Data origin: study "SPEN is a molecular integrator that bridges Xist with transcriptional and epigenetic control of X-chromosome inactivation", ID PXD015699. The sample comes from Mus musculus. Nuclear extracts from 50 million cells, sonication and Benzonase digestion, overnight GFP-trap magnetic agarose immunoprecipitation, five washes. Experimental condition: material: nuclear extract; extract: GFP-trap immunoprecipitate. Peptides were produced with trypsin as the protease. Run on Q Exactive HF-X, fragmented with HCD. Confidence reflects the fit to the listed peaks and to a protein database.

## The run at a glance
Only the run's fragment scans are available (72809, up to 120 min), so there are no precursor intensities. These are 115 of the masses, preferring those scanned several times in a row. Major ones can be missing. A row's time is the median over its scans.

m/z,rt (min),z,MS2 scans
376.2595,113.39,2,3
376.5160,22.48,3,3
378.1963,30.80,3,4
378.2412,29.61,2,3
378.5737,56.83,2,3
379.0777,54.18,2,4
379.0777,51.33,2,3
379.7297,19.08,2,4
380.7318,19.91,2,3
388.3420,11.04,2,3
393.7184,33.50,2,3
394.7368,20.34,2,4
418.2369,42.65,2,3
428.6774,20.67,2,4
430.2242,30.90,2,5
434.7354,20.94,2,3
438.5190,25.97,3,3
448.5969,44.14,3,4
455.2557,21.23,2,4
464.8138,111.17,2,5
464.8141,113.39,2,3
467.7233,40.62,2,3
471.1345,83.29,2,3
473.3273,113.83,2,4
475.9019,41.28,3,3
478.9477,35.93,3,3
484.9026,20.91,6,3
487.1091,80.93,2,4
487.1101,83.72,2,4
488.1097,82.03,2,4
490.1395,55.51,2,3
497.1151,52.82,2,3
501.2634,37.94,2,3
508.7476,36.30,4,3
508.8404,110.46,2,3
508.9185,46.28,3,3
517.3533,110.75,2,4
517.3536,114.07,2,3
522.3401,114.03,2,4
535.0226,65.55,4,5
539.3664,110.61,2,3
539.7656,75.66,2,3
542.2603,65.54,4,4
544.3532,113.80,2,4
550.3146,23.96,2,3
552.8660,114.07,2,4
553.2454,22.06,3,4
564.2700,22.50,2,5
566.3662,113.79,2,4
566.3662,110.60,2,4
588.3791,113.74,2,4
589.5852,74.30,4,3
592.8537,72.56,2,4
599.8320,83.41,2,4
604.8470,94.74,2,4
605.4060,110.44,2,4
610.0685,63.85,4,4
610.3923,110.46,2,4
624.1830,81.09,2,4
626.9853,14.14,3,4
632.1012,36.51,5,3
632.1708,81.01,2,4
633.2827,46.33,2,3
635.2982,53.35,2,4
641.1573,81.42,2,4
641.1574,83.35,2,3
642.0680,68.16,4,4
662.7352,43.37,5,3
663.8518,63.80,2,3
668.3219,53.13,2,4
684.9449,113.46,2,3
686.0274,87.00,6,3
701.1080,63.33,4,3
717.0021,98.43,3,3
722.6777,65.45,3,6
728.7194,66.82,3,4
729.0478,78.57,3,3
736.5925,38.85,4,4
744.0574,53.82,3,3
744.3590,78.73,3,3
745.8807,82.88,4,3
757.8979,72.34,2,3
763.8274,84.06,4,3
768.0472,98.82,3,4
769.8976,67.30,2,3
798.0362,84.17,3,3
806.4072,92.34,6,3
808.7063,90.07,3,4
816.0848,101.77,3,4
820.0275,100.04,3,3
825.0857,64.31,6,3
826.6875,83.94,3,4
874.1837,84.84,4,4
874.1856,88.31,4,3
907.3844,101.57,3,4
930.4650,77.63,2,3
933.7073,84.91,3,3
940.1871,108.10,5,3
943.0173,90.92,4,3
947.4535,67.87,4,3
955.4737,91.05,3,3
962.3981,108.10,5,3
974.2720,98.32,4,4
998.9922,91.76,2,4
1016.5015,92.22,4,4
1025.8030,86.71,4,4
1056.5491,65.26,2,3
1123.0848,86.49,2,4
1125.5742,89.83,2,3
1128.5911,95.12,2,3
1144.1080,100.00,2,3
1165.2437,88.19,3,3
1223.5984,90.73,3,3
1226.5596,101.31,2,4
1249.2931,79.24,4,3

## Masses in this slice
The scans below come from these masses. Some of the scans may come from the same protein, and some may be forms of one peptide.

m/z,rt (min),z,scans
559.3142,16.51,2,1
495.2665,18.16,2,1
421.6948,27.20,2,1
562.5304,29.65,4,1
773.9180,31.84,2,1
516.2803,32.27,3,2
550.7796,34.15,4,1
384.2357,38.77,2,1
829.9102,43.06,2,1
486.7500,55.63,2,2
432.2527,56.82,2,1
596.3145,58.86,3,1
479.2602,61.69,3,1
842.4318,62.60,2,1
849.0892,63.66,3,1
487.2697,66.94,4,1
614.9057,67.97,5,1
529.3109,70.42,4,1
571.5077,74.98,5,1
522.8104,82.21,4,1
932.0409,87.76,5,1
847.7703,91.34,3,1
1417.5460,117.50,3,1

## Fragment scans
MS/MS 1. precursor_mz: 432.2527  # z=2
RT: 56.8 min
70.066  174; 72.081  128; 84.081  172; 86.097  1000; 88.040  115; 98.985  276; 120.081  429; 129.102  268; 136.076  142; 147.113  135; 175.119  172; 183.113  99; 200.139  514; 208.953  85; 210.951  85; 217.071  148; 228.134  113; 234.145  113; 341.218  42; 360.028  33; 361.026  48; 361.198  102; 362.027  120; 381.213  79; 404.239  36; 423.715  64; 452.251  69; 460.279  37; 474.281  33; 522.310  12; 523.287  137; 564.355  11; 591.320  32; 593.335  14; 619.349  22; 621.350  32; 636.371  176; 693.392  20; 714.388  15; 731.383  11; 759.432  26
Candidate peptides:
1. NLLAAFSK, 0.99
Peaks accounted for: immonium L/I (86.097); a2 (200.139); immonium F (120.081); y1-H2O (129.102); y6 (636.371); immonium K-NH3 (84.081); y5 (523.287); y1 (147.113); b2 (228.134); y2 (234.145); y3 (381.213); y4 (452.251); b3 (341.218); y6-NH3 (619.349)

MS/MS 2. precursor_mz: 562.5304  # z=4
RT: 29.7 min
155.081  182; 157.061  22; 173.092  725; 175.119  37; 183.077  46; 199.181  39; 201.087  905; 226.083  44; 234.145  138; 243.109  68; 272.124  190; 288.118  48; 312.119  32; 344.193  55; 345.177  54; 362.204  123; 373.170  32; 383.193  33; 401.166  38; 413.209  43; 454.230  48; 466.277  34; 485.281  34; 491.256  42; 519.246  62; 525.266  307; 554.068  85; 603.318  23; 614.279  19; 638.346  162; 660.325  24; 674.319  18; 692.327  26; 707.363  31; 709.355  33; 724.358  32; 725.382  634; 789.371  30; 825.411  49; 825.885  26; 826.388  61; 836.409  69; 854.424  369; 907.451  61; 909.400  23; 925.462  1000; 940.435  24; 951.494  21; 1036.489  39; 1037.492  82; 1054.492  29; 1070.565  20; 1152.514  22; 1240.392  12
Candidate peptides:
1. NQQLINQQKDPDTEEYRK, 0.90
Peaks accounted for: y8 (1037.492); b2 (243.109); y8 2+ (519.246); y6 (825.411); b2-NH3 (226.083); y6 2+ (413.209); y3 (466.277); y5 (724.358); y13 2+ (825.885); y7 (940.435); y9 (1152.514)

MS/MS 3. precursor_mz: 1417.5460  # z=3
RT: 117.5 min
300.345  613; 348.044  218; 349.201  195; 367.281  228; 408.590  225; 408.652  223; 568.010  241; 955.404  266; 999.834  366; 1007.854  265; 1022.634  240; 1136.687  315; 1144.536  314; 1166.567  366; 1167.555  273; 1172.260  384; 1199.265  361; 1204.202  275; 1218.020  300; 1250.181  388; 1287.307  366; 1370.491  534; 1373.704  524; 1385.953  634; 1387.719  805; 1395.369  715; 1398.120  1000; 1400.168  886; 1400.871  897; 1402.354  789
Candidate peptides: not identified

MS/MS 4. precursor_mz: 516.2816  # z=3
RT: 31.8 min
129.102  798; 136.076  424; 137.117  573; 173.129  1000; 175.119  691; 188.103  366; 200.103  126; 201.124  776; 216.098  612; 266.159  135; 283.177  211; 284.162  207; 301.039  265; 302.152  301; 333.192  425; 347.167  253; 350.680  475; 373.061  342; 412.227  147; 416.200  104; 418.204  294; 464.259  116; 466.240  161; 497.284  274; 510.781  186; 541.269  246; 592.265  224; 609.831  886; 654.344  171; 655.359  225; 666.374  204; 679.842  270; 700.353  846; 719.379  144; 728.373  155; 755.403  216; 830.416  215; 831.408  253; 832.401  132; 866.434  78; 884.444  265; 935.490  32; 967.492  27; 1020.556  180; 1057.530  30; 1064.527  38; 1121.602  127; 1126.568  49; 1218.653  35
Candidate peptides:
1. NTLPTK[+8.0142]ETIEQEK[+8.0142], 0.99
Peaks accounted for: y10 2+ (609.831); b2 (216.098); y1-H2O (137.117); a2 (188.103); y7 (884.444); y4 (541.269); y6 (755.403); y11 2+ (666.374); y8 2+ (510.781); y8 (1020.556); y3 (412.227); y2-H2O (266.159); y9 (1121.602); internal PTK[+8.0142]E (464.259); y7-H2O (866.434); y10 (1218.653)

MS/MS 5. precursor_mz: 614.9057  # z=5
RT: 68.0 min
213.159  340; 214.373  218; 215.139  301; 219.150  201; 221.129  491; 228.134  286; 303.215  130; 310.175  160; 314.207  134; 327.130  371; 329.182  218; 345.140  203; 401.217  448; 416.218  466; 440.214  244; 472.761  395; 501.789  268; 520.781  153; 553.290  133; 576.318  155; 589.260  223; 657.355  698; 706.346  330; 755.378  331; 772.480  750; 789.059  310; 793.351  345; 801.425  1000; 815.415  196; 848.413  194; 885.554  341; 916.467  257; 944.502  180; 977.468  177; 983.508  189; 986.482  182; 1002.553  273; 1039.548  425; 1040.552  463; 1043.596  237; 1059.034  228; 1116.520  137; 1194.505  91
Candidate peptides: not identified

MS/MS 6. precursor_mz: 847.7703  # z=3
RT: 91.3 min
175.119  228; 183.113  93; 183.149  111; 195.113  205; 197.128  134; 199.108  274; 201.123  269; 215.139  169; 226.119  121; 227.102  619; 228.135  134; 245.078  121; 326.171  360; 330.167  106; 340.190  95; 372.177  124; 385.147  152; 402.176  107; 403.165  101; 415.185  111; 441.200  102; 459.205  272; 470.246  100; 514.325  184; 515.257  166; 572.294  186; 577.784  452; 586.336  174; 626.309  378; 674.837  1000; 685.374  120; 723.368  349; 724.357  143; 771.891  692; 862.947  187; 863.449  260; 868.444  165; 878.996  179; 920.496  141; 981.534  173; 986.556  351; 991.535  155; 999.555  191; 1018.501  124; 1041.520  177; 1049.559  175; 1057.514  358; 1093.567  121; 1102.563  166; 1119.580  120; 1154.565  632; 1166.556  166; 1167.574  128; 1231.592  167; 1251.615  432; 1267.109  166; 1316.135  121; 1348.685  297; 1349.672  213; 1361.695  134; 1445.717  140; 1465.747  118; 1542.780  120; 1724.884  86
Candidate peptides:
1. SLEEILNSIPPPPPPAMASEAGAPR, 0.99
Peaks accounted for: y14 2+ (674.837); y16 2+ (771.891); y12 (1154.565); y12 2+ (577.784); y13 (1251.615); y13 2+ (626.309); y11 (1057.514); y15 2+ (723.368); y14 (1348.685); b4 (459.205); b2 (201.123); y18-NH3 2+ (863.449); y1 (175.119); internal PP (195.113); y18-H2O 2+ (862.947); b5 (572.294); b9-H2O (981.534); b8-H2O (868.444); y15 (1445.717); internal LN (228.135); internal LEE (372.177); internal GAP (226.119); b6 (685.374); y16 (1542.780); b3 (330.167); b4-H2O (441.200); b2-H2O (183.113); y18-H2O (1724.884)

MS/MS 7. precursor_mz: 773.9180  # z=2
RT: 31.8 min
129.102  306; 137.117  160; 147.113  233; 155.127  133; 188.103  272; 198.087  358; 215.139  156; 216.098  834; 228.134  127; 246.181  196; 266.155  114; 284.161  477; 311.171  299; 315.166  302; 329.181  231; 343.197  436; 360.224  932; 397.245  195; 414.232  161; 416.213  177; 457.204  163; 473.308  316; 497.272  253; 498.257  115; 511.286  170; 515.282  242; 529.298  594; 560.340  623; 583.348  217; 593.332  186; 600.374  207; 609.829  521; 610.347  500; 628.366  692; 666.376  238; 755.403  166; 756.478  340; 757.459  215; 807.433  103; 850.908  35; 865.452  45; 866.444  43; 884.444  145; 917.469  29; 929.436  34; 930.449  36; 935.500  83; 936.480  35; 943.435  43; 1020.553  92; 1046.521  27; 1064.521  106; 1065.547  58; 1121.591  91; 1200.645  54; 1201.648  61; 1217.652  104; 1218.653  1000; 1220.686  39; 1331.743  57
The same neutral mass as scan 4, in a different charge state and at about the same time. Recurring here: scan 4's b2, y6, y7, y8, y9, y10, y10 2+ and y11 2+.
Candidate peptides:
1. NTLPTK[+8.0142]ETIEQEK[+8.0142], 0.99
Peaks accounted for: y10 (1218.653); b2 (216.098); y10 2+ (609.829); b2-H2O (198.087); b3-H2O (311.171); a2 (188.103); y11 2+ (666.376); b3 (329.181); y6 (755.403); y1-H2O (137.117); y7 (884.444); y1 (155.127); y2-H2O (266.155); y8 (1020.553); y9 (1121.591); y10-H2O isotope (1201.648); y11 (1331.743); y10-H2O (1200.645)

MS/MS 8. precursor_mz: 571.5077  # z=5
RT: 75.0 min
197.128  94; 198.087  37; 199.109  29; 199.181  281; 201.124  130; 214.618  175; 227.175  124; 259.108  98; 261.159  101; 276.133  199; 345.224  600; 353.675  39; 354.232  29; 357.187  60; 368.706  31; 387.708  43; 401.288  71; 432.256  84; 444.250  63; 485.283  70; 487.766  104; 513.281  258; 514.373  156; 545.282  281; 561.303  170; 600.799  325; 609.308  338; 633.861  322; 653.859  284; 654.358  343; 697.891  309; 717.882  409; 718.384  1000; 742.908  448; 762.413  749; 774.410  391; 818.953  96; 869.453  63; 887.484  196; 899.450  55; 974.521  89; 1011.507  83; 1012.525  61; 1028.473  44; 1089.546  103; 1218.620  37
Candidate peptides:
1. QRVELLERELQELQDSLNVEREK, 0.99
Peaks accounted for: b12 2+ (762.413); y6 (774.410); y10 2+ (609.308); y10-NH3 2+ (600.799); b10 2+ (633.861); b11 2+ (697.891); internal LL-CO (199.181); y9 2+ (545.282); b4 (513.281); y4 (561.303); internal SL (201.124); internal LL (227.175); y8 2+ (487.766); y9 (1089.546); b13 2+ (818.953); y8 (974.521); y3 (432.256); a4 (485.283); y7 2+ (444.250); y6 2+ (387.708)

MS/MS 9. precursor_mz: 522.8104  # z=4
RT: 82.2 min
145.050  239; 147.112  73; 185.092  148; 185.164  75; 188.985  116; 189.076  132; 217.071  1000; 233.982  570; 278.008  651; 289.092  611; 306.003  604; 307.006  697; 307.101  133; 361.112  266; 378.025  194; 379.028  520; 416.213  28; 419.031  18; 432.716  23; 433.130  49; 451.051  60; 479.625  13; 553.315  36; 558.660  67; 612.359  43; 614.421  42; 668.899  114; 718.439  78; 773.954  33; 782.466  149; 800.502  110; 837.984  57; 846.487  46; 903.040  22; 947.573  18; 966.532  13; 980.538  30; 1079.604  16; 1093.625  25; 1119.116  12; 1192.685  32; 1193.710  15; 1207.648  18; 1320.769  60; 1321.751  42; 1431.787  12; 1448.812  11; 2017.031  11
Candidate peptides:
1. [+42.0106]-AAVLQQVLERPELNKLPK, 0.90
Peaks accounted for: y13 2+ (782.466); b2 (185.092); y11 2+ (668.899); y12 2+ (718.439); y1 (147.112); y14-NH3 2+ (837.984); y14 2+ (846.487); y10 2+ (612.359); y13-NH3 2+ (773.954); y15 2+ (903.040)

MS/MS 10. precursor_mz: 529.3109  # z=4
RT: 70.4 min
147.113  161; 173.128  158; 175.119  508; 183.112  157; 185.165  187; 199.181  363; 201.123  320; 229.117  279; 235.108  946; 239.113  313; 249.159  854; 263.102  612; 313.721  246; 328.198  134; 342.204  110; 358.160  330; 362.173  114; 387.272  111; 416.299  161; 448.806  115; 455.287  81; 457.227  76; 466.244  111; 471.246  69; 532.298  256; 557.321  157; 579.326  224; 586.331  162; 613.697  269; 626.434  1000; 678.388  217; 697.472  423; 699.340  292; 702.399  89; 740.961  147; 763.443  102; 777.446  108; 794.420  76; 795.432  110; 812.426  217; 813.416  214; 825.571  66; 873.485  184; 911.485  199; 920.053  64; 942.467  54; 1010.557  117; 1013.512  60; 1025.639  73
Candidate peptides:
1. YLDEIVKEVEAKAPILKR, 0.90
Peaks accounted for: y5 (626.434); a2 (249.159); y1 (175.119); y6 (697.472); internal LDE (358.160); y5 2+ (313.721); y3 (416.299); y13 2+ (740.961); y8 2+ (448.806); internal EIV (342.204); internal DEIV (457.227); y9 (1025.639); internal LDEI (471.246); y7 (825.571)

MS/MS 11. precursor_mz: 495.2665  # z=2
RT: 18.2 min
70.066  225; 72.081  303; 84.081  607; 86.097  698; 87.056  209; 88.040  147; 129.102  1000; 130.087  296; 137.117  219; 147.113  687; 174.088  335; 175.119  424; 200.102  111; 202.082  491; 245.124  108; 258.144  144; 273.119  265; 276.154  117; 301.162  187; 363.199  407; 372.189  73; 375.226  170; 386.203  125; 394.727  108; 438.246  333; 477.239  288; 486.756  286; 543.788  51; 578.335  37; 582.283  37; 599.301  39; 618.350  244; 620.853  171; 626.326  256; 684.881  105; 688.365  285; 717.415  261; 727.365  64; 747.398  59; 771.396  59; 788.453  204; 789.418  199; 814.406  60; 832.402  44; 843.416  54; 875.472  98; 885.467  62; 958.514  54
Candidate peptides:
1. NSAVKDVEK, 0.99
Peaks accounted for: y1-H2O (129.102); y1 (147.113); immonium K-NH3 (84.081); b2 (202.082); a2 (174.088); y8 2+ (438.246); immonium V (72.081); y1-NH3 (130.087); precursor-NH3 2+ (486.756); b3 (273.119); y6 (717.415); y5 (618.350); a1 (87.056); y7 (788.453); y5-NH3 2+ (301.162); y3 (375.226); immonium D (88.040); y2-H2O (258.144); y2 (276.154); y7 2+ (394.727); a3 (245.124); y8 (875.472); b4 (372.189); b8 (843.416)

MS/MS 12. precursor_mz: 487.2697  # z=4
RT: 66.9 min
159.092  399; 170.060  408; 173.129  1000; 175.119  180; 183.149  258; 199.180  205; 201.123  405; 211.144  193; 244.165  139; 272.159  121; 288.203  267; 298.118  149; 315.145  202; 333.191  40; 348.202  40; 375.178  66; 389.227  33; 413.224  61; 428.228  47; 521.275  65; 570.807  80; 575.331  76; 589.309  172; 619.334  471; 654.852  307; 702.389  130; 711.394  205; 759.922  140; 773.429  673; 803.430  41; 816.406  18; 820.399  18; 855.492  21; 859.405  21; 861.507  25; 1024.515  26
Candidate peptides:
1. WQLPLAPVFRPTPHMR, 0.99
Peaks accounted for: y10 2+ (619.334); immonium W (159.092); y11 2+ (654.852); y12 2+ (711.394); b2 (315.145); y1 (175.119); b2-NH3 (298.118); y13 2+ (759.922); y12-H2O 2+ (702.389); y9 2+ (570.807); y8 2+ (521.275); y10 3+ (413.224); b3 (428.228); y8-NH3 (1024.515)

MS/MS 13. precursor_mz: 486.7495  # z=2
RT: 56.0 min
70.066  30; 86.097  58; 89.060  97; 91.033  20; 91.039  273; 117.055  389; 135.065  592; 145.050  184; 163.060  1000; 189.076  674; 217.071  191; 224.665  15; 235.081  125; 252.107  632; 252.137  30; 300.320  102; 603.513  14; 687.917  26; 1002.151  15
Candidate peptides: no peptide assigned

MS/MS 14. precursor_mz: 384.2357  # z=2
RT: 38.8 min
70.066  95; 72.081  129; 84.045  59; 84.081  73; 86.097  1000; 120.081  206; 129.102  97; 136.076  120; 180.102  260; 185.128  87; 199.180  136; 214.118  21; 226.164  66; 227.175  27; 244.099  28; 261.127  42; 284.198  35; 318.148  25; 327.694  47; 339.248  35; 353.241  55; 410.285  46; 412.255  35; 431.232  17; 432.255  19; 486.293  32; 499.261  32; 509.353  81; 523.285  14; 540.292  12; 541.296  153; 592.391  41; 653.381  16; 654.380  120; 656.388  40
Candidate peptides: unassigned

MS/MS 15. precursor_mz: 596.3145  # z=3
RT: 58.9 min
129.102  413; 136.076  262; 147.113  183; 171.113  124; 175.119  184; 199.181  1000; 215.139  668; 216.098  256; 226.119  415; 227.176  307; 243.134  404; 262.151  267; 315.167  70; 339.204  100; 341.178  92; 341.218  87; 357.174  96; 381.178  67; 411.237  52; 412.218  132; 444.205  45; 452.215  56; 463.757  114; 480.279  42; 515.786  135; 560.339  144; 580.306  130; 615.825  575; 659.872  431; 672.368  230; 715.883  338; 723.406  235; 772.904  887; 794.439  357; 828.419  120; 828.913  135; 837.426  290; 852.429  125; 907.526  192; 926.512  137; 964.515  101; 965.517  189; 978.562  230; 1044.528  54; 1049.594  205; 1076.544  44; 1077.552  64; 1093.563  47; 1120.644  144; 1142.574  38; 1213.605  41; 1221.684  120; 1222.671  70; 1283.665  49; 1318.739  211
Candidate peptides:
1. LENSLAELEQLRESR, 0.99
Peaks accounted for: y13 2+ (772.904); a2 (215.139); y10 2+ (615.825); b2 (243.134); y12 2+ (715.883); y14 2+ (837.426); y2 (262.151); y11 2+ (672.368); y1 (175.119); y8 2+ (515.786); y14-NH3 2+ (828.913); y9 2+ (580.306); y14-H2O 2+ (828.419); b3 (357.174); internal NSL (315.167); b4 (444.205); y9-NH3 (1142.574)

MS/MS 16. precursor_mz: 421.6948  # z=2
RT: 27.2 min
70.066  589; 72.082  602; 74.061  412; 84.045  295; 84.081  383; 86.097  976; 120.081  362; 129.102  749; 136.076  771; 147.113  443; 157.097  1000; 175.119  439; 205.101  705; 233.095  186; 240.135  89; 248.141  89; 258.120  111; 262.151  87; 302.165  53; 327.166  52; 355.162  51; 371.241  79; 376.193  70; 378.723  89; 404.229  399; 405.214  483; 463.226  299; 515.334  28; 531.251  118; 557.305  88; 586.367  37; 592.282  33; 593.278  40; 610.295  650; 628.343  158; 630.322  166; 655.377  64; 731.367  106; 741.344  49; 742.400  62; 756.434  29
Candidate peptides:
1. TMFSSNR, 0.99
Peaks accounted for: a2 (205.101); y5 (610.295); y1 (175.119); a1 (74.061); immonium F (120.081); y4 (463.226); b2 (233.095); y3 (376.193); y5-H2O (592.282)
Further peaks fit a co-eluting peptide: YEDVKAGEPVR, charge 3, m/z 421.55; its peaks: y3 (371.241); y5 (557.305); y6 (628.343); y7 (756.434)

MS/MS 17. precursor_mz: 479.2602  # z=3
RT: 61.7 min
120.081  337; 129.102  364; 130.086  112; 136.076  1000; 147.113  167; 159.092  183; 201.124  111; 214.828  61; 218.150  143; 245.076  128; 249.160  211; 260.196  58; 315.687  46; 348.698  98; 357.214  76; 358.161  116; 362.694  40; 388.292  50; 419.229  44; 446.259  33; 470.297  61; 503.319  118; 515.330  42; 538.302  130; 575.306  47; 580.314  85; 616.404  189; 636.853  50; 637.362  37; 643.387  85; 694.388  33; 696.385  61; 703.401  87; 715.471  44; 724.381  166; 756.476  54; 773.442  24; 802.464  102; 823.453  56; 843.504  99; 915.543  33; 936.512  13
Candidate peptides:
1. YLDEIVKEVEAK, 0.99
Peaks accounted for: immonium Y (136.076); y1-H2O (129.102); a2 (249.160); y1 (147.113); y2 (218.150); internal DE (245.076); internal LDE (358.161); y1-NH3 (130.086); y2-NH3 (201.124); y7 (802.464); y6 (703.401); y10 2+ (580.314); internal VKE (357.214); internal EIVK (470.297); y11 2+ (636.853); y5 (575.306); y4 (446.259); y8 (915.543)

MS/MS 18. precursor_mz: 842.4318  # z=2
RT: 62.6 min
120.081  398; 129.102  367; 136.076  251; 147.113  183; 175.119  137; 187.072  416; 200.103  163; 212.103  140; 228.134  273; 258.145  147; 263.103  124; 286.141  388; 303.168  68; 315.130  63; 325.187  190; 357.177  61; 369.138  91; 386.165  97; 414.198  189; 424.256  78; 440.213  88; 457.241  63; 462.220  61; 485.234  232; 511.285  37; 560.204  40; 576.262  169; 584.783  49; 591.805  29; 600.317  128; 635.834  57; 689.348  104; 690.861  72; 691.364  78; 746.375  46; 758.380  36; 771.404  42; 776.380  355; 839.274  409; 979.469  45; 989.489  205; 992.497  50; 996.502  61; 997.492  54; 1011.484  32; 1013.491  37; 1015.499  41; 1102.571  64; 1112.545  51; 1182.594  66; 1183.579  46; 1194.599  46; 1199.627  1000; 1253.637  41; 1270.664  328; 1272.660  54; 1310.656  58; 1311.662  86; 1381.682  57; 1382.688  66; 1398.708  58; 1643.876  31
Candidate peptides:
1. DAVQAPLNVSLNEEGK, 0.99
Peaks accounted for: y11 (1199.627); b2 (187.072); b3 (286.141); y1-H2O (129.102); y7 (776.380); y12 (1270.664); internal VQ (228.134); b5 (485.234); y9 (989.489); internal PLN (325.187); b4 (414.198); y1 (147.113); y5 (576.262); internal QA (200.103); a3 (258.145); y11 2+ (600.317); y6 (689.348); internal PLNV (424.256); y13-H2O 2+ isotope (691.364); y13-H2O 2+ (690.861); y11-NH3 (1182.594); y10 (1102.571); a5 (457.241); internal LNE (357.177); y4 (462.220); y12 2+ (635.834); y12-NH3 (1253.637); internal PLNVS (511.285); y11-NH3 2+ (591.805)

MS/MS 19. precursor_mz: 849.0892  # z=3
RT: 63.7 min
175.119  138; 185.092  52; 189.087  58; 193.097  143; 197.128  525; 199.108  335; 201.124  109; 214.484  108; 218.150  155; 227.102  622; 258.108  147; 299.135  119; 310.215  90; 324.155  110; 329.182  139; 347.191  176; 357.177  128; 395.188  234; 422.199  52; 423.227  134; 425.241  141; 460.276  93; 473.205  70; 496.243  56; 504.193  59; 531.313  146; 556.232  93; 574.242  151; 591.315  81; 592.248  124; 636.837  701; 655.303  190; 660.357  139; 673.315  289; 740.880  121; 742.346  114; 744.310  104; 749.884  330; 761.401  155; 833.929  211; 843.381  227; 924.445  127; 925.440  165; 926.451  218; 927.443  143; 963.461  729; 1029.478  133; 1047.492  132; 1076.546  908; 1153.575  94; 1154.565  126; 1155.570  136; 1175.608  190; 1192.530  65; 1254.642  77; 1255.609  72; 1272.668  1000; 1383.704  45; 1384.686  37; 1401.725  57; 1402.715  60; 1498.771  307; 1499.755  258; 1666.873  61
Candidate peptides:
1. SSTSQTVSTPAPEPVIDSTEAIEAK, 0.99
Peaks accounted for: y12 (1272.668); y10 (1076.546); y9 (963.461); y12 2+ (636.837); internal PE (227.102); internal PV (197.128); internal TP (199.108); y14 2+ (749.884); y14 (1498.771); b7-H2O (673.315); y16 2+ (833.929); y11 (1175.608); y3 (347.191); y2 (218.150); y7 (761.401); b6-H2O (574.242); b3-H2O (258.108); y5 (531.313); internal PVID (425.241); y6 (660.357); y3-H2O (329.182); b11-H2O (1029.478); b11 (1047.492); internal STPA (357.177); y14-H2O 2+ (740.880); internal PEP (324.155); y2-NH3 (201.124); y4 (460.276); internal PVI (310.215); internal PAPEPV (591.315); internal ST (189.087); y13-H2O (1383.704); y13-NH3 (1384.686)

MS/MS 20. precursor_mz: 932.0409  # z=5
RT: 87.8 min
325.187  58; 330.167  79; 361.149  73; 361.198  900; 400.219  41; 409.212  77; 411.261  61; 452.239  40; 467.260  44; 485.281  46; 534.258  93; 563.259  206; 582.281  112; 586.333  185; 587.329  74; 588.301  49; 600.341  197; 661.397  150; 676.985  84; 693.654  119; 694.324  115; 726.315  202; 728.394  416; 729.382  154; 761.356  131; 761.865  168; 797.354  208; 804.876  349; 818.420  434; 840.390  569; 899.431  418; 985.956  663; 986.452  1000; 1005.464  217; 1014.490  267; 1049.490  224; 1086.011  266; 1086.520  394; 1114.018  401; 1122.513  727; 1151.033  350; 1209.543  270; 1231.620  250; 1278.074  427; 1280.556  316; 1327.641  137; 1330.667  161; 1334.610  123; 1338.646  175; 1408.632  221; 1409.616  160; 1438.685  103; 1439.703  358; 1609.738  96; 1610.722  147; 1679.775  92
Candidate peptides:
1. SPILLHPHWDQDTEQETSELESLYQASLQASSHTAYSDWR, 0.90
Peaks accounted for: y17 2+ isotope (986.452); y2 (361.198); y9 (1122.513); y17 2+ (985.956); y15 2+ (840.390); b22-H2O 2+ (1278.074); b15 2+ (899.431); b19-NH3 2+ (1114.018); y19 2+ isotope (1086.520); b12 (1439.703); y14 2+ (804.876); y11 (1280.556); y10 (1209.543); b17 2+ (1014.490); y19 2+ (1086.011); b18-NH3 2+ (1049.490); y12 (1408.632); b17-H2O 2+ (1005.464); y6 (797.354); y4 (563.259); y5 (726.315); b13-H2O 2+ (761.865); b6 (661.397); y13 2+ (761.356); b23-H2O 2+ (1334.610); y15 (1679.775); internal SEL (330.167); b4 (411.261); internal QASL (400.219)

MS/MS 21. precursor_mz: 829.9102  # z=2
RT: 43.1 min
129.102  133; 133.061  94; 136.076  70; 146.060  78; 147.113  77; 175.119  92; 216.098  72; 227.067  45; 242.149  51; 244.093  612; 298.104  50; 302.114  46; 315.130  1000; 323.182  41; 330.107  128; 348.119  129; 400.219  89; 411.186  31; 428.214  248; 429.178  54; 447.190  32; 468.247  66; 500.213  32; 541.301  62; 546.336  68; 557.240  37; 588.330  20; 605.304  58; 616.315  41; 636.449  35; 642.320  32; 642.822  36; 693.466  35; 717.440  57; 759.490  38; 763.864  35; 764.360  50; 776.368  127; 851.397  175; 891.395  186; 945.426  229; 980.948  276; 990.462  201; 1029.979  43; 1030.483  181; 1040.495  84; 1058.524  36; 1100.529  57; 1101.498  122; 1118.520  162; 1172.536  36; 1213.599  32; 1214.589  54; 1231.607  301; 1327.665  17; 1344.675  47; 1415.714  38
Candidate peptides:
1. DQAILQVDGNHGTYK, 0.99
Peaks accounted for: b3 (315.130); b2 (244.093); y11 (1231.607); b4 (428.214); y9 (990.462); y8 (891.395); y10 (1118.520); y1-H2O (129.102); y7 (776.368); y10-NH3 (1101.498); a4 (400.219); y1 (147.113); a2 (216.098); immonium Y (136.076); y4 (468.247); b5 (541.301); y5 (605.304); y11-NH3 (1214.589); internal LQ (242.149); b3-NH3 (298.104); b2-NH3 (227.067); y13 (1415.714); y11-H2O (1213.599); b4-NH3 (411.186); y12-NH3 (1327.665)

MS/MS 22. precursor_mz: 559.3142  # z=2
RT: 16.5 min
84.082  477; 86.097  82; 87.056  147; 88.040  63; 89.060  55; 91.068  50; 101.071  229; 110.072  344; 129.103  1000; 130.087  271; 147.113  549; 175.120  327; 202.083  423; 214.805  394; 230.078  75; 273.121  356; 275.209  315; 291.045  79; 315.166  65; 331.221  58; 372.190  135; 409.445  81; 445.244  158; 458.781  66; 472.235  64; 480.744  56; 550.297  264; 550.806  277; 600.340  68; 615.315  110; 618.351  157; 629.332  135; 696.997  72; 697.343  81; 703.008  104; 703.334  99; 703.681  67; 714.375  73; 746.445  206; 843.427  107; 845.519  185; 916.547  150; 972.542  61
Against scan 11, this peptide measures about 128.10 Da heavier. Recurring here: that scan's b2, b3, b4, b8 and y1. Shifted by that mass, divided by the ion's charge: that scan's y5 to 746.445 (y6 here), y6 to 845.519 (y7 here), y7 to 916.547 (y8 here), y7 2+ to 458.781 (y8 2+ here).
Candidate peptides:
1. NSAVKDVEKK, 0.99
Peaks accounted for: y1-H2O (129.103); y1 (147.113); immonium K-NH3 (84.082); b2 (202.083); b3 (273.121); y2 (275.209); precursor-NH3 2+ (550.806); y1-NH3 (130.087); y6 (746.445); y7 (845.519); y5 (618.351); y8 (916.547); a1 (87.056); b4 (372.190); b6 (615.315); b8 (843.427); b7-NH3 (697.343); b7 (714.375); y5-H2O (600.340); y8 2+ (458.781); immonium D (88.040)

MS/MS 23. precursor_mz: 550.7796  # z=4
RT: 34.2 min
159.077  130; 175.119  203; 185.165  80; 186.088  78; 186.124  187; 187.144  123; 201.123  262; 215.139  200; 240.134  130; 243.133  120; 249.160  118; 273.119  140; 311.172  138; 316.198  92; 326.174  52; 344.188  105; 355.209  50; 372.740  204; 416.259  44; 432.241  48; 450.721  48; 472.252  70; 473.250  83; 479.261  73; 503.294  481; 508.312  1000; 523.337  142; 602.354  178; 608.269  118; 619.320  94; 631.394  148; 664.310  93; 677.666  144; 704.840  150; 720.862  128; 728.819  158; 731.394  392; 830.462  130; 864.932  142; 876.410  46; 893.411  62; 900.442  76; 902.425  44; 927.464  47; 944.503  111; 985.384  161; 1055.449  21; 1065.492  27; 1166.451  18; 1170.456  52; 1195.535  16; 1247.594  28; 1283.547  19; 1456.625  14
Candidate peptides:
1. TGKGQPGDRDDVDDLKSQLR, 0.90
Peaks accounted for: y4 (503.294); y6 2+ (372.740); y1 (175.119); b14 2+ (728.819); y5 (631.394); y15 2+ (864.932); b2 (159.077); y5 2+ (316.198); b5 (472.252); y3 (416.259); b14 (1456.625)

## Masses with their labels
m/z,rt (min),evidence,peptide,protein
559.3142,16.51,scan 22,NSAVKDVEKK,Smc4
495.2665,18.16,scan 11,NSAVKDVEK,Smc4
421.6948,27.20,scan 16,TMFSSNR,Ezh2
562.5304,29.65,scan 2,NQQLINQQKDPDTEEYRK,Tpr
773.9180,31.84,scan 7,NTLPTK[+8.0142]ETIEQEK[+8.0142],Tmsb10
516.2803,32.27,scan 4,NTLPTK[+8.0142]ETIEQEK[+8.0142],Tmsb10
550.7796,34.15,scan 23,TGKGQPGDRDDVDDLKSQLR,Tpr
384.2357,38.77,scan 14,unknown,-
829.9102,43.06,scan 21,DQAILQVDGNHGTYK,Phf11
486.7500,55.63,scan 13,unknown,-
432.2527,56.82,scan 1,NLLAAFSK,Stag1
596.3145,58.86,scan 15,LENSLAELEQLRESR,Tpr
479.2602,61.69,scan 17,YLDEIVKEVEAK,Tpr
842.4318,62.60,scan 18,DAVQAPLNVSLNEEGK,Tpr
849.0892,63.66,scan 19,SSTSQTVSTPAPEPVIDSTEAIEAK,Tpr
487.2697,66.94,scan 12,WQLPLAPVFRPTPHMR,Fpgs
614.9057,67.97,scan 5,unknown,-
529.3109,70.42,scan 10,YLDEIVKEVEAKAPILKR,Tpr
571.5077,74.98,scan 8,QRVELLERELQELQDSLNVEREK,Tpr
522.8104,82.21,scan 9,[+42.0106]-AAVLQQVLERPELNKLPK,Tpr
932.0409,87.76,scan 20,SPILLHPHWDQDTEQETSELESLYQASLQASSHTAYSDWR,Usp54
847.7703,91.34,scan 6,SLEEILNSIPPPPPPAMASEAGAPR,Smc4
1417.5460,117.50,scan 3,unknown,-

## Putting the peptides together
- Scans 2, 8, 9, 10, 15, 17, 18, 19 and 23: 9 peptides of Nucleoprotein TPR (Tpr, F6ZDS4). These scans cover residues 76-93, 496-513, 657-671, 719-743, 997-1016, 1250-1265, 1300-1322 and 1413-1430 of its 2431 residues.
- Scans 6, 11 and 22: 3 peptides of Structural maintenance of chromosomes protein 4 (Smc4, Q8CG47). These scans cover residues 55-79 and 364-373 of its 1286 residues.